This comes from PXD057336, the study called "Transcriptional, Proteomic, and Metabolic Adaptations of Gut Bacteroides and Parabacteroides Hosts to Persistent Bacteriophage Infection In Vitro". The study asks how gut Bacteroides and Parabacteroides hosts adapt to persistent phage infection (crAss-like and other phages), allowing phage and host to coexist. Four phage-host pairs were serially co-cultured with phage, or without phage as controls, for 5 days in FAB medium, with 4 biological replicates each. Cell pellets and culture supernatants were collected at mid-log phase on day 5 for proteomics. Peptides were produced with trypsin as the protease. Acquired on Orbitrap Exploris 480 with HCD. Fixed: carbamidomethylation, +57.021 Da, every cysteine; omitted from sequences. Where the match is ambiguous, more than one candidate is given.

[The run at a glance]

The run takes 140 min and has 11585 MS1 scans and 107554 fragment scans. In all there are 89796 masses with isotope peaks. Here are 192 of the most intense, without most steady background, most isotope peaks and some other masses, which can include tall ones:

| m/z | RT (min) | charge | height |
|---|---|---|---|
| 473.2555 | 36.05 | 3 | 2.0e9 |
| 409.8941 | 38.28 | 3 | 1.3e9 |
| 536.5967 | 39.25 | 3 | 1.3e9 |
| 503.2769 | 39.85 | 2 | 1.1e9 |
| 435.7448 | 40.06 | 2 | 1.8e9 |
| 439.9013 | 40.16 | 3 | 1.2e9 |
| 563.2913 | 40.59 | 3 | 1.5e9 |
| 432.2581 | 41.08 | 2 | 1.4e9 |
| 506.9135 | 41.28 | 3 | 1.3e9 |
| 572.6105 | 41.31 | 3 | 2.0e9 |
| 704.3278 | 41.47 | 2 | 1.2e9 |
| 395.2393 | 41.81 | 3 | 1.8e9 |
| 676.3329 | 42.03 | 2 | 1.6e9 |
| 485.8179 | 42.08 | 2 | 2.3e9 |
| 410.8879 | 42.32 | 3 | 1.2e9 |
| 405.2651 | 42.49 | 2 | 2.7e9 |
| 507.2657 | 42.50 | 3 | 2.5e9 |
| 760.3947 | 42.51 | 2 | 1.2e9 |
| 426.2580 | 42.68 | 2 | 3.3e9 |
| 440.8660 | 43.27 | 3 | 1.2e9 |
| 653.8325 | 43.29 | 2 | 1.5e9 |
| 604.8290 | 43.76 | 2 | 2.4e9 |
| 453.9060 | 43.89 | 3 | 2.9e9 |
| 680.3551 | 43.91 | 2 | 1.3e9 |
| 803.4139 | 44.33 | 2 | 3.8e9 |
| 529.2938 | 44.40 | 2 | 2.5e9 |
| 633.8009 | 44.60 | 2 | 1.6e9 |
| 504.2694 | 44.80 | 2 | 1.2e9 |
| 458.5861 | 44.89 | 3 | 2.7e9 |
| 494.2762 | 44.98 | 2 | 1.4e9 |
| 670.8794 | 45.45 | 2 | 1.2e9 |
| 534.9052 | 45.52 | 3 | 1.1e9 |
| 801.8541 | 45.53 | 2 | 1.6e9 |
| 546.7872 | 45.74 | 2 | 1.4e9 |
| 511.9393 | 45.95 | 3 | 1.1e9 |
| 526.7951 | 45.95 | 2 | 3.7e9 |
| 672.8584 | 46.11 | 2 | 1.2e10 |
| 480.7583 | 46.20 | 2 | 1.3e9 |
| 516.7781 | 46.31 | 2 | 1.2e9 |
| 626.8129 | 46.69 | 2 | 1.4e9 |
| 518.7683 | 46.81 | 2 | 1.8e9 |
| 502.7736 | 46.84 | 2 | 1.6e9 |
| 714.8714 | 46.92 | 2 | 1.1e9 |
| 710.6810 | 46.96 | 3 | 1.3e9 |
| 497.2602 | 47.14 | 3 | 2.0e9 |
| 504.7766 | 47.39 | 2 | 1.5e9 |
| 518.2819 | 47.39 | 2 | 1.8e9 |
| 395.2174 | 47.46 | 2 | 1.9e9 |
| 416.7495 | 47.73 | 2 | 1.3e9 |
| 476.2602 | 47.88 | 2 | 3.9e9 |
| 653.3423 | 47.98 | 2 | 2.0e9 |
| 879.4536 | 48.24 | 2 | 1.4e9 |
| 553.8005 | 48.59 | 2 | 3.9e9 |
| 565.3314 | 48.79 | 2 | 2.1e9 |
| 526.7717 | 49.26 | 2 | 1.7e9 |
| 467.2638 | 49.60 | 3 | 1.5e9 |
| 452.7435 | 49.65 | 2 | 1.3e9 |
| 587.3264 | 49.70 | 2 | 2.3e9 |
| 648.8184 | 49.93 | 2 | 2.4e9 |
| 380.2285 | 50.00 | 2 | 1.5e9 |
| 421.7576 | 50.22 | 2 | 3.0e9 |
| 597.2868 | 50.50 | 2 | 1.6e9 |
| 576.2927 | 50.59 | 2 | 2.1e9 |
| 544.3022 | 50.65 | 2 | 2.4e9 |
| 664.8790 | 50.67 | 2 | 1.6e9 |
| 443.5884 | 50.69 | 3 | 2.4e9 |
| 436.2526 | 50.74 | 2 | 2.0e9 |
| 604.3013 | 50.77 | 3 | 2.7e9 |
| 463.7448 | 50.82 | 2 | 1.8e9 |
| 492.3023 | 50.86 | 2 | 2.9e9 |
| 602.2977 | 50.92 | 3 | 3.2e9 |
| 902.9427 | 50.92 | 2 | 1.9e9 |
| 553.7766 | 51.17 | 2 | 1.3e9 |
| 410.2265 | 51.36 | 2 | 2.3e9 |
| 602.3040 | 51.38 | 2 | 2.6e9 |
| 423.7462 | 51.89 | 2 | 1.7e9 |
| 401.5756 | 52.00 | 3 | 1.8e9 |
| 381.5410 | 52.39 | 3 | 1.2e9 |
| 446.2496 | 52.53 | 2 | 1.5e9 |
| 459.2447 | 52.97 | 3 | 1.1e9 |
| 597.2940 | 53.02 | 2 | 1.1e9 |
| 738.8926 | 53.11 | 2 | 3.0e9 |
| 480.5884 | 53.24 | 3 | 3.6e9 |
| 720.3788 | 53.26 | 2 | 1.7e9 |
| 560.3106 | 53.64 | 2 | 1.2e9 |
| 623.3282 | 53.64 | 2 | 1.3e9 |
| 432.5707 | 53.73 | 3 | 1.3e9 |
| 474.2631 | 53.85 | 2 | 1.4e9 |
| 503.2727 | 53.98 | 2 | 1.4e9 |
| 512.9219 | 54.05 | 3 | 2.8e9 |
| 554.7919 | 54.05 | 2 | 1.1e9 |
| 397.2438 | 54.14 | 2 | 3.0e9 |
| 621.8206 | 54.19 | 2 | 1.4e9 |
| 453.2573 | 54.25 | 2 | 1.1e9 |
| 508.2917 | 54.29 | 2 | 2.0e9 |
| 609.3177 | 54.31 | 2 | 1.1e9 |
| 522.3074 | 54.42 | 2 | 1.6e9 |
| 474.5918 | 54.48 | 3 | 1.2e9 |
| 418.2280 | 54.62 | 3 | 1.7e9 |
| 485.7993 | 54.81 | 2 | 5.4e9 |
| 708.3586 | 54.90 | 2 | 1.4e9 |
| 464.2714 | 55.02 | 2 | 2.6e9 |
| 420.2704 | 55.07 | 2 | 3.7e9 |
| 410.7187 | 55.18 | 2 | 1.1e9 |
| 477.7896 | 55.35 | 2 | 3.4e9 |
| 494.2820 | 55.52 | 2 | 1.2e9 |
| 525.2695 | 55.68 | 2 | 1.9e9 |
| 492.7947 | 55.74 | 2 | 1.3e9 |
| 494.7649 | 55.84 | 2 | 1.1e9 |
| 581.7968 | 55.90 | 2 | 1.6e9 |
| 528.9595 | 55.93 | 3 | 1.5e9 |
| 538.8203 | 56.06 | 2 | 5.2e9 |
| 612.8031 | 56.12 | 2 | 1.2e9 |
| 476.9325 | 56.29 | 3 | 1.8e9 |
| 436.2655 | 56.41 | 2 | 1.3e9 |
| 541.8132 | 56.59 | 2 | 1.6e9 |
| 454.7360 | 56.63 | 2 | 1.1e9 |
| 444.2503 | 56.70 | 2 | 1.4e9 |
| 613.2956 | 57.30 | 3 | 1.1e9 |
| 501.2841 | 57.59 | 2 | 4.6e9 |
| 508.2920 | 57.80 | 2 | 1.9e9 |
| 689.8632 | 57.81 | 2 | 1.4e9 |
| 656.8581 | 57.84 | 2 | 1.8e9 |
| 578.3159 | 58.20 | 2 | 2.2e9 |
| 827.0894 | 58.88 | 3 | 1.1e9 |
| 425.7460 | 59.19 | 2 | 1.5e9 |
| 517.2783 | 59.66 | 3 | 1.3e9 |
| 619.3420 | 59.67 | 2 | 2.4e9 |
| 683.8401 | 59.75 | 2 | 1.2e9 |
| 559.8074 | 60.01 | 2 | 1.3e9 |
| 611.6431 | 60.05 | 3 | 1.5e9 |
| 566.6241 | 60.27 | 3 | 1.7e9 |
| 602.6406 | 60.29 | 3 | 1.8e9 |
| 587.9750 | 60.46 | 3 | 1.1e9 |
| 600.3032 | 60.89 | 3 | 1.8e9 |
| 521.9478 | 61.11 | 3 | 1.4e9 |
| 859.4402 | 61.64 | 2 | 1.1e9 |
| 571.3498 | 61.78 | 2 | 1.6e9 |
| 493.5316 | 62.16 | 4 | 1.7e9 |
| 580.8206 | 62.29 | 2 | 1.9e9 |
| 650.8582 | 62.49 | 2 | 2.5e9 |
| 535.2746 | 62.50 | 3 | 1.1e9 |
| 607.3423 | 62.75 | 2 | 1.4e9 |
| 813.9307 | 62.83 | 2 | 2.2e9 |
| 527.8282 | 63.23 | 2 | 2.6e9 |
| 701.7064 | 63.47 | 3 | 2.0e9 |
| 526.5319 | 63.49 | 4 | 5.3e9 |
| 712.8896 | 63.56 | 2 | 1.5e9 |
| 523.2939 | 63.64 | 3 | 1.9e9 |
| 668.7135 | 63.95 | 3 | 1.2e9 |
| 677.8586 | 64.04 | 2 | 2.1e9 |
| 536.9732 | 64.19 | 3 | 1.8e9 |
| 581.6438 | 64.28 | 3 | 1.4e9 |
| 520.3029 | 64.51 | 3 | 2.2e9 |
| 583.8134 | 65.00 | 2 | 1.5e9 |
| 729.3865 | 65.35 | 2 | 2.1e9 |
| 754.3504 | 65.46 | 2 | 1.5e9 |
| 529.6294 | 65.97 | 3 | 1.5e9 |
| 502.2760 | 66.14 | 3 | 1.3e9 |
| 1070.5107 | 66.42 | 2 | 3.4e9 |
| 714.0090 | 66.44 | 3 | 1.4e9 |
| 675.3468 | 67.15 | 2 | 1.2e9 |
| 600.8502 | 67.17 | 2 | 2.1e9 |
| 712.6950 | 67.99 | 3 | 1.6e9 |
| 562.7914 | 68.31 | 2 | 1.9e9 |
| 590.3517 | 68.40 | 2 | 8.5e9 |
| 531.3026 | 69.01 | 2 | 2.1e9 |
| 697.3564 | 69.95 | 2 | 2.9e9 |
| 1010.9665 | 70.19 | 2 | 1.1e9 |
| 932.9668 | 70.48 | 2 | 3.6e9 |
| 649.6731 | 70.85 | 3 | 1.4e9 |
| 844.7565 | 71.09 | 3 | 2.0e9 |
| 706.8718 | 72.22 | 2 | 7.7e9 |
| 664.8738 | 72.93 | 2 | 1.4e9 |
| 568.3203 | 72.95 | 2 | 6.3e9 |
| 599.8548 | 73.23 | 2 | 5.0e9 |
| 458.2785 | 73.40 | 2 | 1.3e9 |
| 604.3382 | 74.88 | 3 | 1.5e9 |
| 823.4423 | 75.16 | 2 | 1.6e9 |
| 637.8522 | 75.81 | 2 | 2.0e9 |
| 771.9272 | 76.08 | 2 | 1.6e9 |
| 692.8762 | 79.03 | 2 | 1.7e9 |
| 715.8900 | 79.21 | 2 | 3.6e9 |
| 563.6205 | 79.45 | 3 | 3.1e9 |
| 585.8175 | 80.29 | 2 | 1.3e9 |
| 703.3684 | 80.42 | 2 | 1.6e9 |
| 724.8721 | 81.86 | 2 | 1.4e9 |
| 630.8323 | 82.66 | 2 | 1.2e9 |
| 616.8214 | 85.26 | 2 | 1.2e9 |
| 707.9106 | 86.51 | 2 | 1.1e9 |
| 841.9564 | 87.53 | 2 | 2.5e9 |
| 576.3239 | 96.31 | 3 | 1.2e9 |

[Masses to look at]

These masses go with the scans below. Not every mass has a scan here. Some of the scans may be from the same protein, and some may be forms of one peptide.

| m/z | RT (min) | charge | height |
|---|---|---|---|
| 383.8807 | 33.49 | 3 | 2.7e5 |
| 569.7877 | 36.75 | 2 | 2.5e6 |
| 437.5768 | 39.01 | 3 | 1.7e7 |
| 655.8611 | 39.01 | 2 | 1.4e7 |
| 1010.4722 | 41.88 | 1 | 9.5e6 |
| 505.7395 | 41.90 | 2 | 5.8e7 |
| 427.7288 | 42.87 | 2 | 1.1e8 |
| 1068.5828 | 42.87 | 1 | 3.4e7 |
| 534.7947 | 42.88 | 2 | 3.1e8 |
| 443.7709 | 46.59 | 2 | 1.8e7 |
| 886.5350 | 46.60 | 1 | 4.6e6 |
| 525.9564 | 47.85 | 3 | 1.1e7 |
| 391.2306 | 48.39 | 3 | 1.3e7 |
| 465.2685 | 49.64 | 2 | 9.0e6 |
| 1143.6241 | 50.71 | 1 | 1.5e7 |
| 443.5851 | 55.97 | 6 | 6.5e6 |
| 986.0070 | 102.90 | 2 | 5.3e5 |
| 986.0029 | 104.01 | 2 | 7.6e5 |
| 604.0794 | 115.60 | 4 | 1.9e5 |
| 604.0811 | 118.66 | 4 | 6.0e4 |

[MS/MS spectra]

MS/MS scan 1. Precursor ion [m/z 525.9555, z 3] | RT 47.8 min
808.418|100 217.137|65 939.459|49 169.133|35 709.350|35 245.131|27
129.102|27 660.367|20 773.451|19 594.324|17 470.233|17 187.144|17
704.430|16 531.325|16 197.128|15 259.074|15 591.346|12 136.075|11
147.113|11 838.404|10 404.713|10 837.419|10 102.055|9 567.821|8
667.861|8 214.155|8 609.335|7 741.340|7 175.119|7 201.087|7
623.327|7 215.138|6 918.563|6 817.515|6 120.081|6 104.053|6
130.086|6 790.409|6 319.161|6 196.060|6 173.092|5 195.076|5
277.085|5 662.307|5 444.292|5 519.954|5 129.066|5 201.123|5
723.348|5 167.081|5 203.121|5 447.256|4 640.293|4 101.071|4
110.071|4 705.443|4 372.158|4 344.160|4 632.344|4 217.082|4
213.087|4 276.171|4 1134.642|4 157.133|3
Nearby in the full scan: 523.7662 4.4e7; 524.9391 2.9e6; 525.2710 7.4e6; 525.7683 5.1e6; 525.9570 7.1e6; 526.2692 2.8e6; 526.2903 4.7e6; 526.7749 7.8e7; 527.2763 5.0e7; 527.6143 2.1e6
Best candidate: QIAESETLLNTTKK
Probability: 0.90
Assigned peaks: 101.071 [a(1)]; 102.055 [imm(E)]; 129.102 [y(1)-H2O]; 130.086 [y(1)-NH3]; 147.113 [y(1)]; 214.155 [a(2)]; 519.954 [prec-H2O+++]; 567.821 [y(10)++]; 591.346 [y(5)]; 632.344 [y(11)++]; 640.293 [b(6)-H2O]; 667.861 [y(12)++]; 704.430 [y(6)]; 741.340 [b(7)-H2O]; 817.515 [y(7)]; 918.563 [y(8)]; 1134.642 [y(10)]
Likely also present: IMVDFKGDK, 2+, precursor 526.77. Ions: 245.131 [b(2)]; 319.161 [y(3)]; 447.256 [y(4)]; 594.324 [y(5)]; 709.350 [y(6)]; 808.418 [y(7)]; 939.459 [y(8)]

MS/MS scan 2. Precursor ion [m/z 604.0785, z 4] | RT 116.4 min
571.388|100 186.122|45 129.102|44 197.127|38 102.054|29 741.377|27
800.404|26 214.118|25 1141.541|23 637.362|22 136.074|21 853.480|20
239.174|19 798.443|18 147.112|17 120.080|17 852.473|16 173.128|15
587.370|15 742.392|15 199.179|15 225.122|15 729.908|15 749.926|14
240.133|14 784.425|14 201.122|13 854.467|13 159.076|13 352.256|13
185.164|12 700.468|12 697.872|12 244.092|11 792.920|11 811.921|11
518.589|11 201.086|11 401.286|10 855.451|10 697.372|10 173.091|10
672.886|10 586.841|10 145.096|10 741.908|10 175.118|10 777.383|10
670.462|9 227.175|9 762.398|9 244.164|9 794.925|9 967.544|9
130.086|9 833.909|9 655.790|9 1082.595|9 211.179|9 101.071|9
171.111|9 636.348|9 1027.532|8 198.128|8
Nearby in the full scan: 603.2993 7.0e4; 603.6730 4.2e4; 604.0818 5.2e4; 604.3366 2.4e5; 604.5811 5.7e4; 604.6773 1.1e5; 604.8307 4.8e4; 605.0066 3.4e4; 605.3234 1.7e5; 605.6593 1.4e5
Best candidate: EKPWITAENATTEELIAQIKK
Probability: 0.90
Assigned peaks: 101.071 [imm(Q)]; 102.054 [a(1)]; 129.102 [y(1)-H2O]; 130.086 [y(1)-NH3]; 147.112 [y(1)]; 240.133 [b(2)-H2O]; 586.841 [y(10)++]; 636.348 [b(5)-H2O]; 637.362 [y(11)++]; 672.886 [y(12)++]; 700.468 [y(6)]; 729.908 [y(13)++]
Likely also present: KLLDQGEAGDNVGLLLR, 3+, precursor 604.34. Ions: 175.118 [y(1)]; 401.286 [y(3)]; 571.388 [y(5)]; 670.462 [y(6)]; 855.451 [b(8)]; 1141.541 [b(11)]

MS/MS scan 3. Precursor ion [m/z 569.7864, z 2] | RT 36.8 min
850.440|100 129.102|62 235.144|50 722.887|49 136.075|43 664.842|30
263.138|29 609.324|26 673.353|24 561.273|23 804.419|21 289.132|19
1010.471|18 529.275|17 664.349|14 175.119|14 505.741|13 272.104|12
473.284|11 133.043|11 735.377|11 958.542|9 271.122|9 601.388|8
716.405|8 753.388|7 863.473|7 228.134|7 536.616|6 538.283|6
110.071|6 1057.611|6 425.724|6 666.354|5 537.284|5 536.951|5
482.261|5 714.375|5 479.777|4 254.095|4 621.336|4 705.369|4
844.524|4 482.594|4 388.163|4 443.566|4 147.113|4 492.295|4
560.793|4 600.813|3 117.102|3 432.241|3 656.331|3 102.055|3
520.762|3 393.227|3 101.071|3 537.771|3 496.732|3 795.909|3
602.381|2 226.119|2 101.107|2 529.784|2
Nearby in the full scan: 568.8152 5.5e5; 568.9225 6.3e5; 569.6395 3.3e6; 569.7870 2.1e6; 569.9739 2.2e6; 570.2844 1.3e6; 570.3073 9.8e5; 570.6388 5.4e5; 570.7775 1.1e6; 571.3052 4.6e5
Best candidate: KCPSGALSYR
Probability: 0.99
Assigned peaks: 101.107 [a(1)]; 133.043 [imm(C(cam))]; 136.075 [imm(Y)]; 175.119 [y(1)]; 271.122 [b(2)-H2O]; 272.104 [b(2)-NH3]; 289.132 [b(2)]; 425.724 [y(8)++]; 496.732 [y(9)-H2O++]; 505.741 [y(9)++]; 561.273 [prec-NH3++]; 666.354 [y(6)]; 735.377 [y(7)-H2O]; 753.388 [y(7)]; 850.440 [y(8)]; 1010.471 [y(9)]
Likely also present: EM[Oxidation]KNEVAFR, 2+, precursor 570.28. Ions: 393.227 [y(3)]; 492.295 [y(4)]; 621.336 [y(5)]; 863.473 [y(7)]

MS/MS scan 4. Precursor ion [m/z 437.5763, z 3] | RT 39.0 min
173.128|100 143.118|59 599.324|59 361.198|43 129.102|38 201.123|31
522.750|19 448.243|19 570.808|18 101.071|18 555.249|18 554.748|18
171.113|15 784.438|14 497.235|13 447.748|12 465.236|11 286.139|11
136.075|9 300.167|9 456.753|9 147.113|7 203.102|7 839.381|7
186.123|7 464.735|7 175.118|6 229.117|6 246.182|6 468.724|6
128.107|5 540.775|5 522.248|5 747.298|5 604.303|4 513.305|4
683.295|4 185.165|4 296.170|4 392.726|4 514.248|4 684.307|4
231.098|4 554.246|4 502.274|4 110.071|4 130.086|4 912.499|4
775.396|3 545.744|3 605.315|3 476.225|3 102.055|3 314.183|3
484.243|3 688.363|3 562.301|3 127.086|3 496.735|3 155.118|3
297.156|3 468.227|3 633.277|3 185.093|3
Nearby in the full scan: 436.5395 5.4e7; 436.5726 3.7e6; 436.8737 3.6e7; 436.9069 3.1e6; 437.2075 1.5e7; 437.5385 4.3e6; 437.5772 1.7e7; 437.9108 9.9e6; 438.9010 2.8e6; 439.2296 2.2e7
Best candidate: GIDIQGKPGAQAR
Probability: 0.99
Assigned peaks: 101.071 [imm(Q)]; 143.118 [a(2)]; 171.113 [b(2)]; 175.118 [y(1)]; 286.139 [b(3)]; 300.167 [y(6)++]; 314.183 [internal QGK]; 392.726 [y(8)++]; 448.243 [y(9)-NH3++]; 456.753 [y(9)++]; 502.274 [y(5)]; 562.301 [y(11)-NH3++]; 570.808 [y(11)++]; 599.324 [y(6)]; 784.438 [y(8)]; 912.499 [y(9)]

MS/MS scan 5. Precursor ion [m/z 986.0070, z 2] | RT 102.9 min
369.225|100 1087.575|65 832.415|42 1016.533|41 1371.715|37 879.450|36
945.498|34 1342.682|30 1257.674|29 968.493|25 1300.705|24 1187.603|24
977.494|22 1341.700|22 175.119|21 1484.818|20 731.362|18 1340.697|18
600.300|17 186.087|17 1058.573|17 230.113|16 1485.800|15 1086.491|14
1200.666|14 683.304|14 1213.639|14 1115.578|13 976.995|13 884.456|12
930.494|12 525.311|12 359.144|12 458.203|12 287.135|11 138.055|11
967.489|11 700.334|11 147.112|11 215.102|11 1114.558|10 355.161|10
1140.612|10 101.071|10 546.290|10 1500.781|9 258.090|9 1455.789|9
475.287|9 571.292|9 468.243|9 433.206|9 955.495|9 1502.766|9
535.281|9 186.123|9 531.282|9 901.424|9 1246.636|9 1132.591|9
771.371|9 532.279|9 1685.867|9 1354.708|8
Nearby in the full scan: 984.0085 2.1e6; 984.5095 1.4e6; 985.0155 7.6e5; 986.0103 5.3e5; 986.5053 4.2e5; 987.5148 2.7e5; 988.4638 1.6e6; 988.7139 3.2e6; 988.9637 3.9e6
Best candidate: DVGSQLNGLAALTGQIEER
Probability: 0.99
Assigned peaks: 101.071 [imm(Q)]; 175.119 [y(1)]; 186.087 [internal GQ]; 215.102 [b(2)]; 287.135 [y(2)-NH3]; 433.206 [y(3)]; 535.281 [y(10)-H2O++]; 546.290 [y(4)]; 600.300 [b(6)]; 731.362 [y(6)]; 771.371 [b(8)]; 832.415 [y(7)]; 884.456 [b(9)]; 945.498 [y(8)]; 955.495 [b(10)]; 976.995 [prec-H2O++]; 977.494 [prec-NH3++]; 1016.533 [y(9)]; 1087.575 [y(10)]; 1200.666 [y(11)]; 1257.674 [y(12)]; 1354.708 [y(13)-NH3]; 1371.715 [y(13)]; 1484.818 [y(14)]

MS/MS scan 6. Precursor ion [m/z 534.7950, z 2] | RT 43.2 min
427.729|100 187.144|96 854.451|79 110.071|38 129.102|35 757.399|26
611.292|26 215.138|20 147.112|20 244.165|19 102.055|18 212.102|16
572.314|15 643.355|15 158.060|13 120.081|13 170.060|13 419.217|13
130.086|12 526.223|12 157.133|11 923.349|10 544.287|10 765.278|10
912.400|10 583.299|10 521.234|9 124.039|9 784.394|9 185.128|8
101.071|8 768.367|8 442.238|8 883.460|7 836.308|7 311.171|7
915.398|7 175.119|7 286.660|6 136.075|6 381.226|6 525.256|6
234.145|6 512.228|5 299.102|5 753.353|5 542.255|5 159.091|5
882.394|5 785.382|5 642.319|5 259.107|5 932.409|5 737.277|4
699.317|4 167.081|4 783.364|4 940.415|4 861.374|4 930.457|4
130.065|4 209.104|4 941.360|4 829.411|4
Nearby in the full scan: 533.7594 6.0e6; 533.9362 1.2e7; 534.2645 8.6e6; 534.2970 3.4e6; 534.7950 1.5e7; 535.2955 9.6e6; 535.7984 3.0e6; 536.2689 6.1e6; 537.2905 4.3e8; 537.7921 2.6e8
Best candidate: TLPNVYHPK
Probability: 0.99
Assigned peaks: 110.071 [imm(H)]; 129.102 [y(1)-H2O]; 130.086 [y(1)-NH3]; 136.075 [imm(Y)]; 147.112 [y(1)]; 187.144 [a(2)]; 212.102 [internal PN]; 215.138 [b(2)]; 244.165 [y(2)]; 311.171 [internal PNV]; 381.226 [y(3)]; 419.217 [y(7)-NH3++]; 427.729 [y(7)++]; 544.287 [y(4)]; 611.292 [internal PNVYH]; 643.355 [y(5)]; 757.399 [y(6)]; 854.451 [y(7)]

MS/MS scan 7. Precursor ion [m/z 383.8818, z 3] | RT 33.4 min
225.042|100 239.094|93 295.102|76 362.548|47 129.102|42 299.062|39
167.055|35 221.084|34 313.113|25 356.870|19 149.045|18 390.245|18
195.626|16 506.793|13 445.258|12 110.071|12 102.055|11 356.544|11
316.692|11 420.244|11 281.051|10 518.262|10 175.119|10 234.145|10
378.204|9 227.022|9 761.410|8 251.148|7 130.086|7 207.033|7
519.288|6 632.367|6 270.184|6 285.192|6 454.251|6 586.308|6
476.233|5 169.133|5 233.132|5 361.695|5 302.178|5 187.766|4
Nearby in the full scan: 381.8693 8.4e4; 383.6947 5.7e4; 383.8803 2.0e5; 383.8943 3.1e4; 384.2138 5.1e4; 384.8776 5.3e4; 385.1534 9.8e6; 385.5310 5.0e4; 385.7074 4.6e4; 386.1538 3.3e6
Best candidate: M[Oxidation]IKELESKR
Probability: 0.90
Assigned peaks: 102.055 [imm(E)]; 175.119 [y(1)]; 195.626 [y(3)++]; 233.132 [a(2)]; 316.692 [y(5)++]; 362.548 [prec-CH4SO+++]; 378.204 [prec-NH3+++]; 390.245 [y(3)]; 445.258 [y(7)++]; 518.262 [b(4)]; 519.288 [y(4)]; 632.367 [y(5)]; 761.410 [y(6)]

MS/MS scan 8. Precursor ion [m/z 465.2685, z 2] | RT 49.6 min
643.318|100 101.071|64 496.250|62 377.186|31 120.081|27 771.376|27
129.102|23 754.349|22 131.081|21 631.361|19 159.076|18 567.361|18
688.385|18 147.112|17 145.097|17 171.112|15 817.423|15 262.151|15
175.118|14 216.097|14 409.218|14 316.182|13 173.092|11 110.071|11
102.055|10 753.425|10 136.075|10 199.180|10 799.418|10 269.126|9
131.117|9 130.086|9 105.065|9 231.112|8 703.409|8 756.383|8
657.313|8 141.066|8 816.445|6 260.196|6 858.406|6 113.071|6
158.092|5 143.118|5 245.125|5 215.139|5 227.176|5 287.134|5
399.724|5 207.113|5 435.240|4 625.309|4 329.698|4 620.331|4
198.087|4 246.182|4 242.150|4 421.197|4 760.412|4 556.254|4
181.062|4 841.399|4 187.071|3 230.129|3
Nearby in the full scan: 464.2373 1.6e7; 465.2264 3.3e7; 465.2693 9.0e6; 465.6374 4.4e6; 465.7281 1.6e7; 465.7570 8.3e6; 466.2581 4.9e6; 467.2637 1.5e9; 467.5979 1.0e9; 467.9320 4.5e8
Best candidate: LQGEEILK
Probability: 0.90
Assigned peaks: 101.071 [imm(Q)]; 102.055 [imm(E)]; 129.102 [y(1)-H2O]; 130.086 [y(1)-NH3]; 147.112 [y(1)]; 242.150 [b(2)]; 260.196 [y(2)]; 316.182 [y(5)++]; 399.724 [y(7)-H2O++]; 631.361 [y(5)]; 688.385 [y(6)]; 799.418 [y(7)-NH3]; 816.445 [y(7)]
Likely also present: ASQFSFSR, 2+, precursor 465.23. Ions: 159.076 [b(2)]; 175.118 [y(1)]; 262.151 [y(2)]; 287.134 [b(3)]; 409.218 [y(3)]; 496.250 [y(4)]; 643.318 [y(5)]; 771.376 [y(6)]; 858.406 [y(7)]

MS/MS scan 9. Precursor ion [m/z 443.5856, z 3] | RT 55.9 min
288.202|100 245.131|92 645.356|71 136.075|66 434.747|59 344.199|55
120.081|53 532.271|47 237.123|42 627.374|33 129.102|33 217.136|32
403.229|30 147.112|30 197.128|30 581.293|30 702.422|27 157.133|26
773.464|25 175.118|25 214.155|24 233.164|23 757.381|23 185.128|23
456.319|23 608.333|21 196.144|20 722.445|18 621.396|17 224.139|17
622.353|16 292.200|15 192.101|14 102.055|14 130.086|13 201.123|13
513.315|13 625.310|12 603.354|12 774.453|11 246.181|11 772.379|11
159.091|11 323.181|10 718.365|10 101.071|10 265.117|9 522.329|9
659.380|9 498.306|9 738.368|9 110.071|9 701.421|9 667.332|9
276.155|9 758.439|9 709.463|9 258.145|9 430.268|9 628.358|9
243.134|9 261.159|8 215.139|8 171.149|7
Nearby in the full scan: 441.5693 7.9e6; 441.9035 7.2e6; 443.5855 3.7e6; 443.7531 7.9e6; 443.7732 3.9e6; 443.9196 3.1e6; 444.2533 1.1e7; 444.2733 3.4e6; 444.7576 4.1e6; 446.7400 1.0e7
Best candidate: IDRLIAEEIEK
Probability: 0.85
Assigned peaks: 102.055 [imm(E)]; 129.102 [y(1)-H2O]; 130.086 [y(1)-NH3]; 147.112 [y(1)]; 201.123 [a(2)]; 258.145 [y(2)-H2O]; 276.155 [y(2)]; 498.306 [b(4)]; 608.333 [y(10)++]; 718.365 [y(6)]

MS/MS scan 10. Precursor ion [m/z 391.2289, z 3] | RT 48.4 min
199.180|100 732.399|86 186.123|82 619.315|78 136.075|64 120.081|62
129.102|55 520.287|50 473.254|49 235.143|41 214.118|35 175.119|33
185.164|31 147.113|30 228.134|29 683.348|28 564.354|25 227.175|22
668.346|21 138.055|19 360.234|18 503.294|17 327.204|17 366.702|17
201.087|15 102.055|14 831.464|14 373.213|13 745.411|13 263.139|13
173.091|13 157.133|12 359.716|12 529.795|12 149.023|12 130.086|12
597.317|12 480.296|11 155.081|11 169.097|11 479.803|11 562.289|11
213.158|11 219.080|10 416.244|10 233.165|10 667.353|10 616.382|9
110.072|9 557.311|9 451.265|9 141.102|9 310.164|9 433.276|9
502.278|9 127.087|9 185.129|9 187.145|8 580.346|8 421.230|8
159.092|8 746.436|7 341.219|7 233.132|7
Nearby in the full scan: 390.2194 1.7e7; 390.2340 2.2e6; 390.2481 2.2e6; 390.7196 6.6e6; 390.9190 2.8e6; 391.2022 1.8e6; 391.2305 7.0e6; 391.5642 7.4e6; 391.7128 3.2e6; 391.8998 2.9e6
Best candidate: LIAEEIEKAR
Probability: 0.99
Assigned peaks: 102.055 [imm(E)]; 175.119 [y(1)]; 199.180 [a(2)]; 227.175 [b(2)]; 373.213 [y(6)++]; 473.254 [y(8)++]; 503.294 [y(4)]; 529.795 [y(9)++]; 616.382 [y(5)]

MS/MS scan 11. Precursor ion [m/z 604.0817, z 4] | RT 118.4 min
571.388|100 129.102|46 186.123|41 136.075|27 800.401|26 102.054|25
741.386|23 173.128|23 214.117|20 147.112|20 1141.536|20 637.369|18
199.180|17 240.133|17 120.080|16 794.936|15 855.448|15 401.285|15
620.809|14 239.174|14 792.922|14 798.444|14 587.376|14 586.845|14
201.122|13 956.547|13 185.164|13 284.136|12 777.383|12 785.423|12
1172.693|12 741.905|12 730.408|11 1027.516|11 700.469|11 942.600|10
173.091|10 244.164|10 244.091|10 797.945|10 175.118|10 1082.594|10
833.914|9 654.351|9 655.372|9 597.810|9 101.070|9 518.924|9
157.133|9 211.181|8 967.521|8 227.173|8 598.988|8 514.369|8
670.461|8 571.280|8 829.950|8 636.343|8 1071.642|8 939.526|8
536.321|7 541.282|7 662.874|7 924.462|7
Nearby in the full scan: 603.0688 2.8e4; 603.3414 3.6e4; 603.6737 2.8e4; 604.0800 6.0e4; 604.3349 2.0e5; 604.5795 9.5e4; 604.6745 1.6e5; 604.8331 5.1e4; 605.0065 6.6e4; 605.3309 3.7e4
The same precursor as scan 2, but 2 min later. Shared peaks include scan 2's y(1), y(6), y(10)++ and y(11)++.
Best candidate: EKPWITAENATTEELIAQIKK
Probability: 0.99
Assigned peaks: 101.070 [imm(Q)]; 102.054 [a(1)]; 129.102 [y(1)-H2O]; 147.112 [y(1)]; 240.133 [b(2)-H2O]; 536.321 [y(9)++]; 541.282 [b(4)]; 586.845 [y(10)++]; 587.376 [y(5)]; 636.343 [b(5)-H2O]; 637.369 [y(11)++]; 654.351 [b(5)]; 700.469 [y(6)]; 785.423 [y(14)-H2O++]; 829.950 [y(15)++]; 942.600 [y(8)]; 1071.642 [y(9)]; 1172.693 [y(10)]
Likely also present: KLLDQGEAGDNVGLLLR, 3+, precursor 604.34. Ions: 175.118 [y(1)]; 401.285 [y(3)]; 514.369 [y(4)]; 571.388 [y(5)]; 655.372 [b(6)]; 670.461 [y(6)]; 855.448 [b(8)]; 956.547 [y(9)]

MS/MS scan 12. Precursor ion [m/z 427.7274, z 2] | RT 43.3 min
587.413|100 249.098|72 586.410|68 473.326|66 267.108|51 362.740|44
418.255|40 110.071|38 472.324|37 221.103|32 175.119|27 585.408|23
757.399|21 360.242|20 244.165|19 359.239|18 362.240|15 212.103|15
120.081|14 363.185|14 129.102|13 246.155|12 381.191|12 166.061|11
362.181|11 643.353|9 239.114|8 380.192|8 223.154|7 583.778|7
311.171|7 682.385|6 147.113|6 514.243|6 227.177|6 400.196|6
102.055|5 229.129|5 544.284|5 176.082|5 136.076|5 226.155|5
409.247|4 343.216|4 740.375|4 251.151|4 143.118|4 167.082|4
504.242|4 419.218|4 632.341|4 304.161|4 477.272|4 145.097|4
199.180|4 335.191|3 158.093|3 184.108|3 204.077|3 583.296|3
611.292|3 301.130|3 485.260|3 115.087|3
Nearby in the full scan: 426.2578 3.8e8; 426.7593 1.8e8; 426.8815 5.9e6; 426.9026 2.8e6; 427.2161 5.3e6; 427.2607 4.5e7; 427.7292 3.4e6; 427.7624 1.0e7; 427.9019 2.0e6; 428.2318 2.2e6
Against scan 6, this peptide measures about 214.14 Da lighter. The two peak together, so the shorter may have broken off the longer in the ion source. Recurring here: that scan's y(1), y(2), y(4), y(5) and y(6).
Best candidate: PNVYHPK
Probability: 0.75
Assigned peaks: 110.071 [imm(H)]; 129.102 [y(1)-H2O]; 136.076 [imm(Y)]; 147.113 [y(1)]; 184.108 [a(2)]; 212.103 [b(2)]; 226.155 [y(2)-H2O]; 244.165 [y(2)]; 311.171 [b(3)]; 419.218 [prec-NH3++]; 544.284 [y(4)]; 583.296 [a(5)]; 611.292 [b(5)]; 643.353 [y(5)]; 740.375 [y(6)-NH3]; 757.399 [y(6)]

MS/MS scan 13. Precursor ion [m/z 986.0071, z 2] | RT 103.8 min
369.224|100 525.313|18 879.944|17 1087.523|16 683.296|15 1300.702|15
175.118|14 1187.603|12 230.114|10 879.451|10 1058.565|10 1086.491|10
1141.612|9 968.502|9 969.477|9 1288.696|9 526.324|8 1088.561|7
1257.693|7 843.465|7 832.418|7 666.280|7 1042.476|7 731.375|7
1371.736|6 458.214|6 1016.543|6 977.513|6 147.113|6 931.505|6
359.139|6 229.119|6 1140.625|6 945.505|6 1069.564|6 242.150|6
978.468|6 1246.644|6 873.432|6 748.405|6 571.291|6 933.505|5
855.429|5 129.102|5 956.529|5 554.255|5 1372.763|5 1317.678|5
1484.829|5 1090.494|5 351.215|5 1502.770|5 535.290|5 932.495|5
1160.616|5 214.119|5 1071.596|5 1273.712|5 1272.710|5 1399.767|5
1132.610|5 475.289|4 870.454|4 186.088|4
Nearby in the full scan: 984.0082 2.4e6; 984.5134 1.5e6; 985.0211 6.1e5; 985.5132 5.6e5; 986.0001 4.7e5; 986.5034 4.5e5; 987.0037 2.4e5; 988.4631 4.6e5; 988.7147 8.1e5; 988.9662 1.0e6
The same precursor as scan 5. The peaks in common include that scan's y(1), y(6), y(7), y(8), y(9), y(12), y(13) and y(14).
Best candidate: DVGSQLNGLAALTGQIEER
Probability: 0.90
Assigned peaks: 175.118 [y(1)]; 535.290 [y(10)-H2O++]; 731.375 [y(6)]; 832.418 [y(7)]; 870.454 [y(17)-NH3++]; 945.505 [y(8)]; 977.513 [prec-NH3++]; 1016.543 [y(9)]; 1069.564 [y(10)-H2O]; 1257.693 [y(12)]; 1371.736 [y(13)]; 1484.829 [y(14)]

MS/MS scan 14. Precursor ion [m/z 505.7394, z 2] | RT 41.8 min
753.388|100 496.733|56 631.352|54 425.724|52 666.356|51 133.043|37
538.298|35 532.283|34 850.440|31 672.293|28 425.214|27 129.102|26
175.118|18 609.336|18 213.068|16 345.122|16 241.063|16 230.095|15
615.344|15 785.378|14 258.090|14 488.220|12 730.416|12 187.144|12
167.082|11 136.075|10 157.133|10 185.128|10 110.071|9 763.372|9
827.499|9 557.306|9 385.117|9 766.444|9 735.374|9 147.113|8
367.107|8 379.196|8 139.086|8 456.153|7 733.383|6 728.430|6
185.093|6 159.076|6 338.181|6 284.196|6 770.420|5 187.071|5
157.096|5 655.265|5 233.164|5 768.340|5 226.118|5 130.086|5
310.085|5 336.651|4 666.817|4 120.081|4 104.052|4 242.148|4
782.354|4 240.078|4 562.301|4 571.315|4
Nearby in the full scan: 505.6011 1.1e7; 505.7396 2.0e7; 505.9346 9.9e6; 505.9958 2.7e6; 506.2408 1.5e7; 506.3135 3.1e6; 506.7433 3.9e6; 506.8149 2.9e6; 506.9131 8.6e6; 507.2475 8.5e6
Compared with scan 3, the neutral mass is about 128.09 Da lighter. Shared peaks include that scan's y(1), y(6), y(7), y(8) and y(8)++.
Best candidate: CPSGALSYR
Probability: 0.99
Assigned peaks: 133.043 [a(1)]; 136.075 [imm(Y)]; 157.096 [internal PS-CO]; 157.133 [internal AL-CO]; 167.082 [internal PS-H2O]; 175.118 [y(1)]; 185.093 [internal PS]; 185.128 [internal AL]; 230.095 [a(2)]; 240.078 [b(2)-H2O]; 242.148 [internal GAL]; 258.090 [b(2)]; 338.181 [y(2)]; 345.122 [b(3)]; 425.214 [y(3)]; 425.724 [y(8)++]; 496.733 [prec-H2O++]; 538.298 [y(4)]; 609.336 [y(5)]; 666.356 [y(6)]; 735.374 [y(7)-H2O]; 753.388 [y(7)]; 850.440 [y(8)]

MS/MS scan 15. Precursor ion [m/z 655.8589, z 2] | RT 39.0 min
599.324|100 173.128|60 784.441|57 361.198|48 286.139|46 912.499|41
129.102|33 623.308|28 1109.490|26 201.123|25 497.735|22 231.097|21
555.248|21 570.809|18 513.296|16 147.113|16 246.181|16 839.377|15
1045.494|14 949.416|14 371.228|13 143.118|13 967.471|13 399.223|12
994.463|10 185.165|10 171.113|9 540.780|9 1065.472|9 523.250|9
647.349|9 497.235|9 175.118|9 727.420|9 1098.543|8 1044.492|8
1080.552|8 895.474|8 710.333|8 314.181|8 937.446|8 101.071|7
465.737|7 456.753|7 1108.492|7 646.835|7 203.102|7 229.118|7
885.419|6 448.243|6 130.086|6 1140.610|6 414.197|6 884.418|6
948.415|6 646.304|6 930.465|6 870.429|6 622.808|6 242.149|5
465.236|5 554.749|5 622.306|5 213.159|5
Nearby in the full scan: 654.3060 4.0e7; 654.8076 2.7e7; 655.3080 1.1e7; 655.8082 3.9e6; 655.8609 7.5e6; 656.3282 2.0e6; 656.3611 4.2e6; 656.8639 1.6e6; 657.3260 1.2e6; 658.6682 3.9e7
Same neutral mass as scan 4, in a different charge state and at about the same time. Recurring here: that scan's b(2), b(3), y(1), y(6), y(8), y(9), y(9)++ and y(11)++.
Best candidate: GIDIQGKPGAQAR
Probability: 0.99
Assigned peaks: 101.071 [imm(Q)]; 143.118 [a(2)]; 171.113 [b(2)]; 175.118 [y(1)]; 286.139 [b(3)]; 314.181 [internal QGK]; 371.228 [a(4)]; 399.223 [b(4)]; 414.197 [internal DIQG]; 448.243 [y(9)-NH3++]; 456.753 [y(9)++]; 513.296 [y(10)++]; 570.809 [y(11)++]; 599.324 [y(6)]; 647.349 [prec-NH3++]; 727.420 [y(7)]; 784.441 [y(8)]; 895.474 [y(9)-NH3]; 912.499 [y(9)]; 1140.610 [y(11)]
Likely also present: TEIKEGYEDVK, 2+, precursor 655.83. Ions: 147.113 [y(1)]; 231.097 [b(2)]; 246.181 [y(2)]; 710.333 [y(6)]; 839.377 [y(7)]; 967.471 [y(8)]; 1065.472 [b(9)]; 1080.552 [y(9)]

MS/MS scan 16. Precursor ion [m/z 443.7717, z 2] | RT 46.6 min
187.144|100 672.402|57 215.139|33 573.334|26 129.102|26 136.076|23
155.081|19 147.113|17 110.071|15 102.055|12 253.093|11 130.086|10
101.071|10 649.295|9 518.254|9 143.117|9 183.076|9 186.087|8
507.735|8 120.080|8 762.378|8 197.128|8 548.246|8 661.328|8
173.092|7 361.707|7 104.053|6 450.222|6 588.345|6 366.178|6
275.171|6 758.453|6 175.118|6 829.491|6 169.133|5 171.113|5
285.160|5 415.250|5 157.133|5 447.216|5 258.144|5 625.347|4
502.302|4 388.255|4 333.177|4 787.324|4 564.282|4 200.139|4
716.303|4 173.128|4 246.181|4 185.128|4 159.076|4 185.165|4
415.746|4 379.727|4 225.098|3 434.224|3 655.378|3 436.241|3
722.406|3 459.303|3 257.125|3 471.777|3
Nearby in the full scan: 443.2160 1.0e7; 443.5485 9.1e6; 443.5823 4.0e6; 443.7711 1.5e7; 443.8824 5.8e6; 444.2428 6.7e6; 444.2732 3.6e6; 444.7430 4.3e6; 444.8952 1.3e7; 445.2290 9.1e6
Best candidate: TLVANLQK
Probability: 0.99
Assigned peaks: 101.071 [imm(Q)]; 129.102 [y(1)-H2O]; 130.086 [y(1)-NH3]; 143.117 [internal VA-CO]; 147.113 [y(1)]; 171.113 [internal VA]; 186.087 [internal AN]; 187.144 [a(2)]; 197.128 [b(2)-H2O]; 215.139 [b(2)]; 258.144 [y(2)-NH3]; 275.171 [y(2)]; 388.255 [y(3)]; 502.302 [y(4)]; 573.334 [y(5)]; 655.378 [y(6)-NH3]; 672.402 [y(6)]
Likely also present: EAIDHLMANGEK, 3+, precursor 443.21. Ions: 333.177 [y(3)]; 447.216 [y(4)]; 518.254 [y(5)]; 649.295 [y(6)]; 762.378 [y(7)]

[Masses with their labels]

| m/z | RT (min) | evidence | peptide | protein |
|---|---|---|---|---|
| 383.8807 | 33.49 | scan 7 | M[Oxidation]IKELESKR | envC |
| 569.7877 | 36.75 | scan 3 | KCPSGALSYR | (4Fe-4S)-binding protein (A0A139LSH4) |
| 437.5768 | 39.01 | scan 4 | GIDIQGKPGAQAR | envC |
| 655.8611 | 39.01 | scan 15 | GIDIQGKPGAQAR | envC |
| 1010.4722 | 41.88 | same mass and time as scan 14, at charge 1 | CPSGALSYR | (4Fe-4S)-binding protein (A0A139LSH4) |
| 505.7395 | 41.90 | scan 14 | CPSGALSYR | (4Fe-4S)-binding protein (A0A139LSH4) |
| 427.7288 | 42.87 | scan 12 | PNVYHPK (uncertain) | (4Fe-4S)-binding protein (A0A139LSH4), if the peptide is right |
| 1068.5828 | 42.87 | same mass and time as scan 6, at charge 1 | TLPNVYHPK | (4Fe-4S)-binding protein (A0A139LSH4) |
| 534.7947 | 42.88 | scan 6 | TLPNVYHPK | (4Fe-4S)-binding protein (A0A139LSH4) |
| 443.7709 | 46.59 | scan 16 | TLVANLQK | envC |
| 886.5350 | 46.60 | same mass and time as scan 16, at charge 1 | TLVANLQK | envC |
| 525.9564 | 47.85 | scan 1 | QIAESETLLNTTKK | envC |
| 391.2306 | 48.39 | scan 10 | LIAEEIEKAR | envC |
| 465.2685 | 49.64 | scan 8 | LQGEEILK | envC |
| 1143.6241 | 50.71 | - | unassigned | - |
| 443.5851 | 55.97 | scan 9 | IDRLIAEEIEK | envC |
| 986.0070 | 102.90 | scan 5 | DVGSQLNGLAALTGQIEER | envC |
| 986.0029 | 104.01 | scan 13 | DVGSQLNGLAALTGQIEER | envC |
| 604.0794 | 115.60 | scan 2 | EKPWITAENATTEELIAQIKK | (4Fe-4S)-binding protein (A0A139LSH4) |
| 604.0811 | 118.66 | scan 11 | EKPWITAENATTEELIAQIKK | (4Fe-4S)-binding protein (A0A139LSH4) |

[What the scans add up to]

- Scans 1, 4, 5, 7, 8, 9, 10, 13, 15 and 16: 8 peptides of Murein hydrolase activator EnvC (envC, A0A6N2X3T0, Bacteroides intestinalis). These scans cover residues 25-33, 39-71, 155-162, 204-211, 234-246 and 341-353 of its 437 residues.
- Scans 2, 3, 6, 11 and 14: 4 peptides of (4Fe-4S)-binding protein (DW712_02075, A0A139LSH4, Bacteroides intestinalis). These scans cover residues 30-68 of its 76 residues. Scan 12 may belong here too.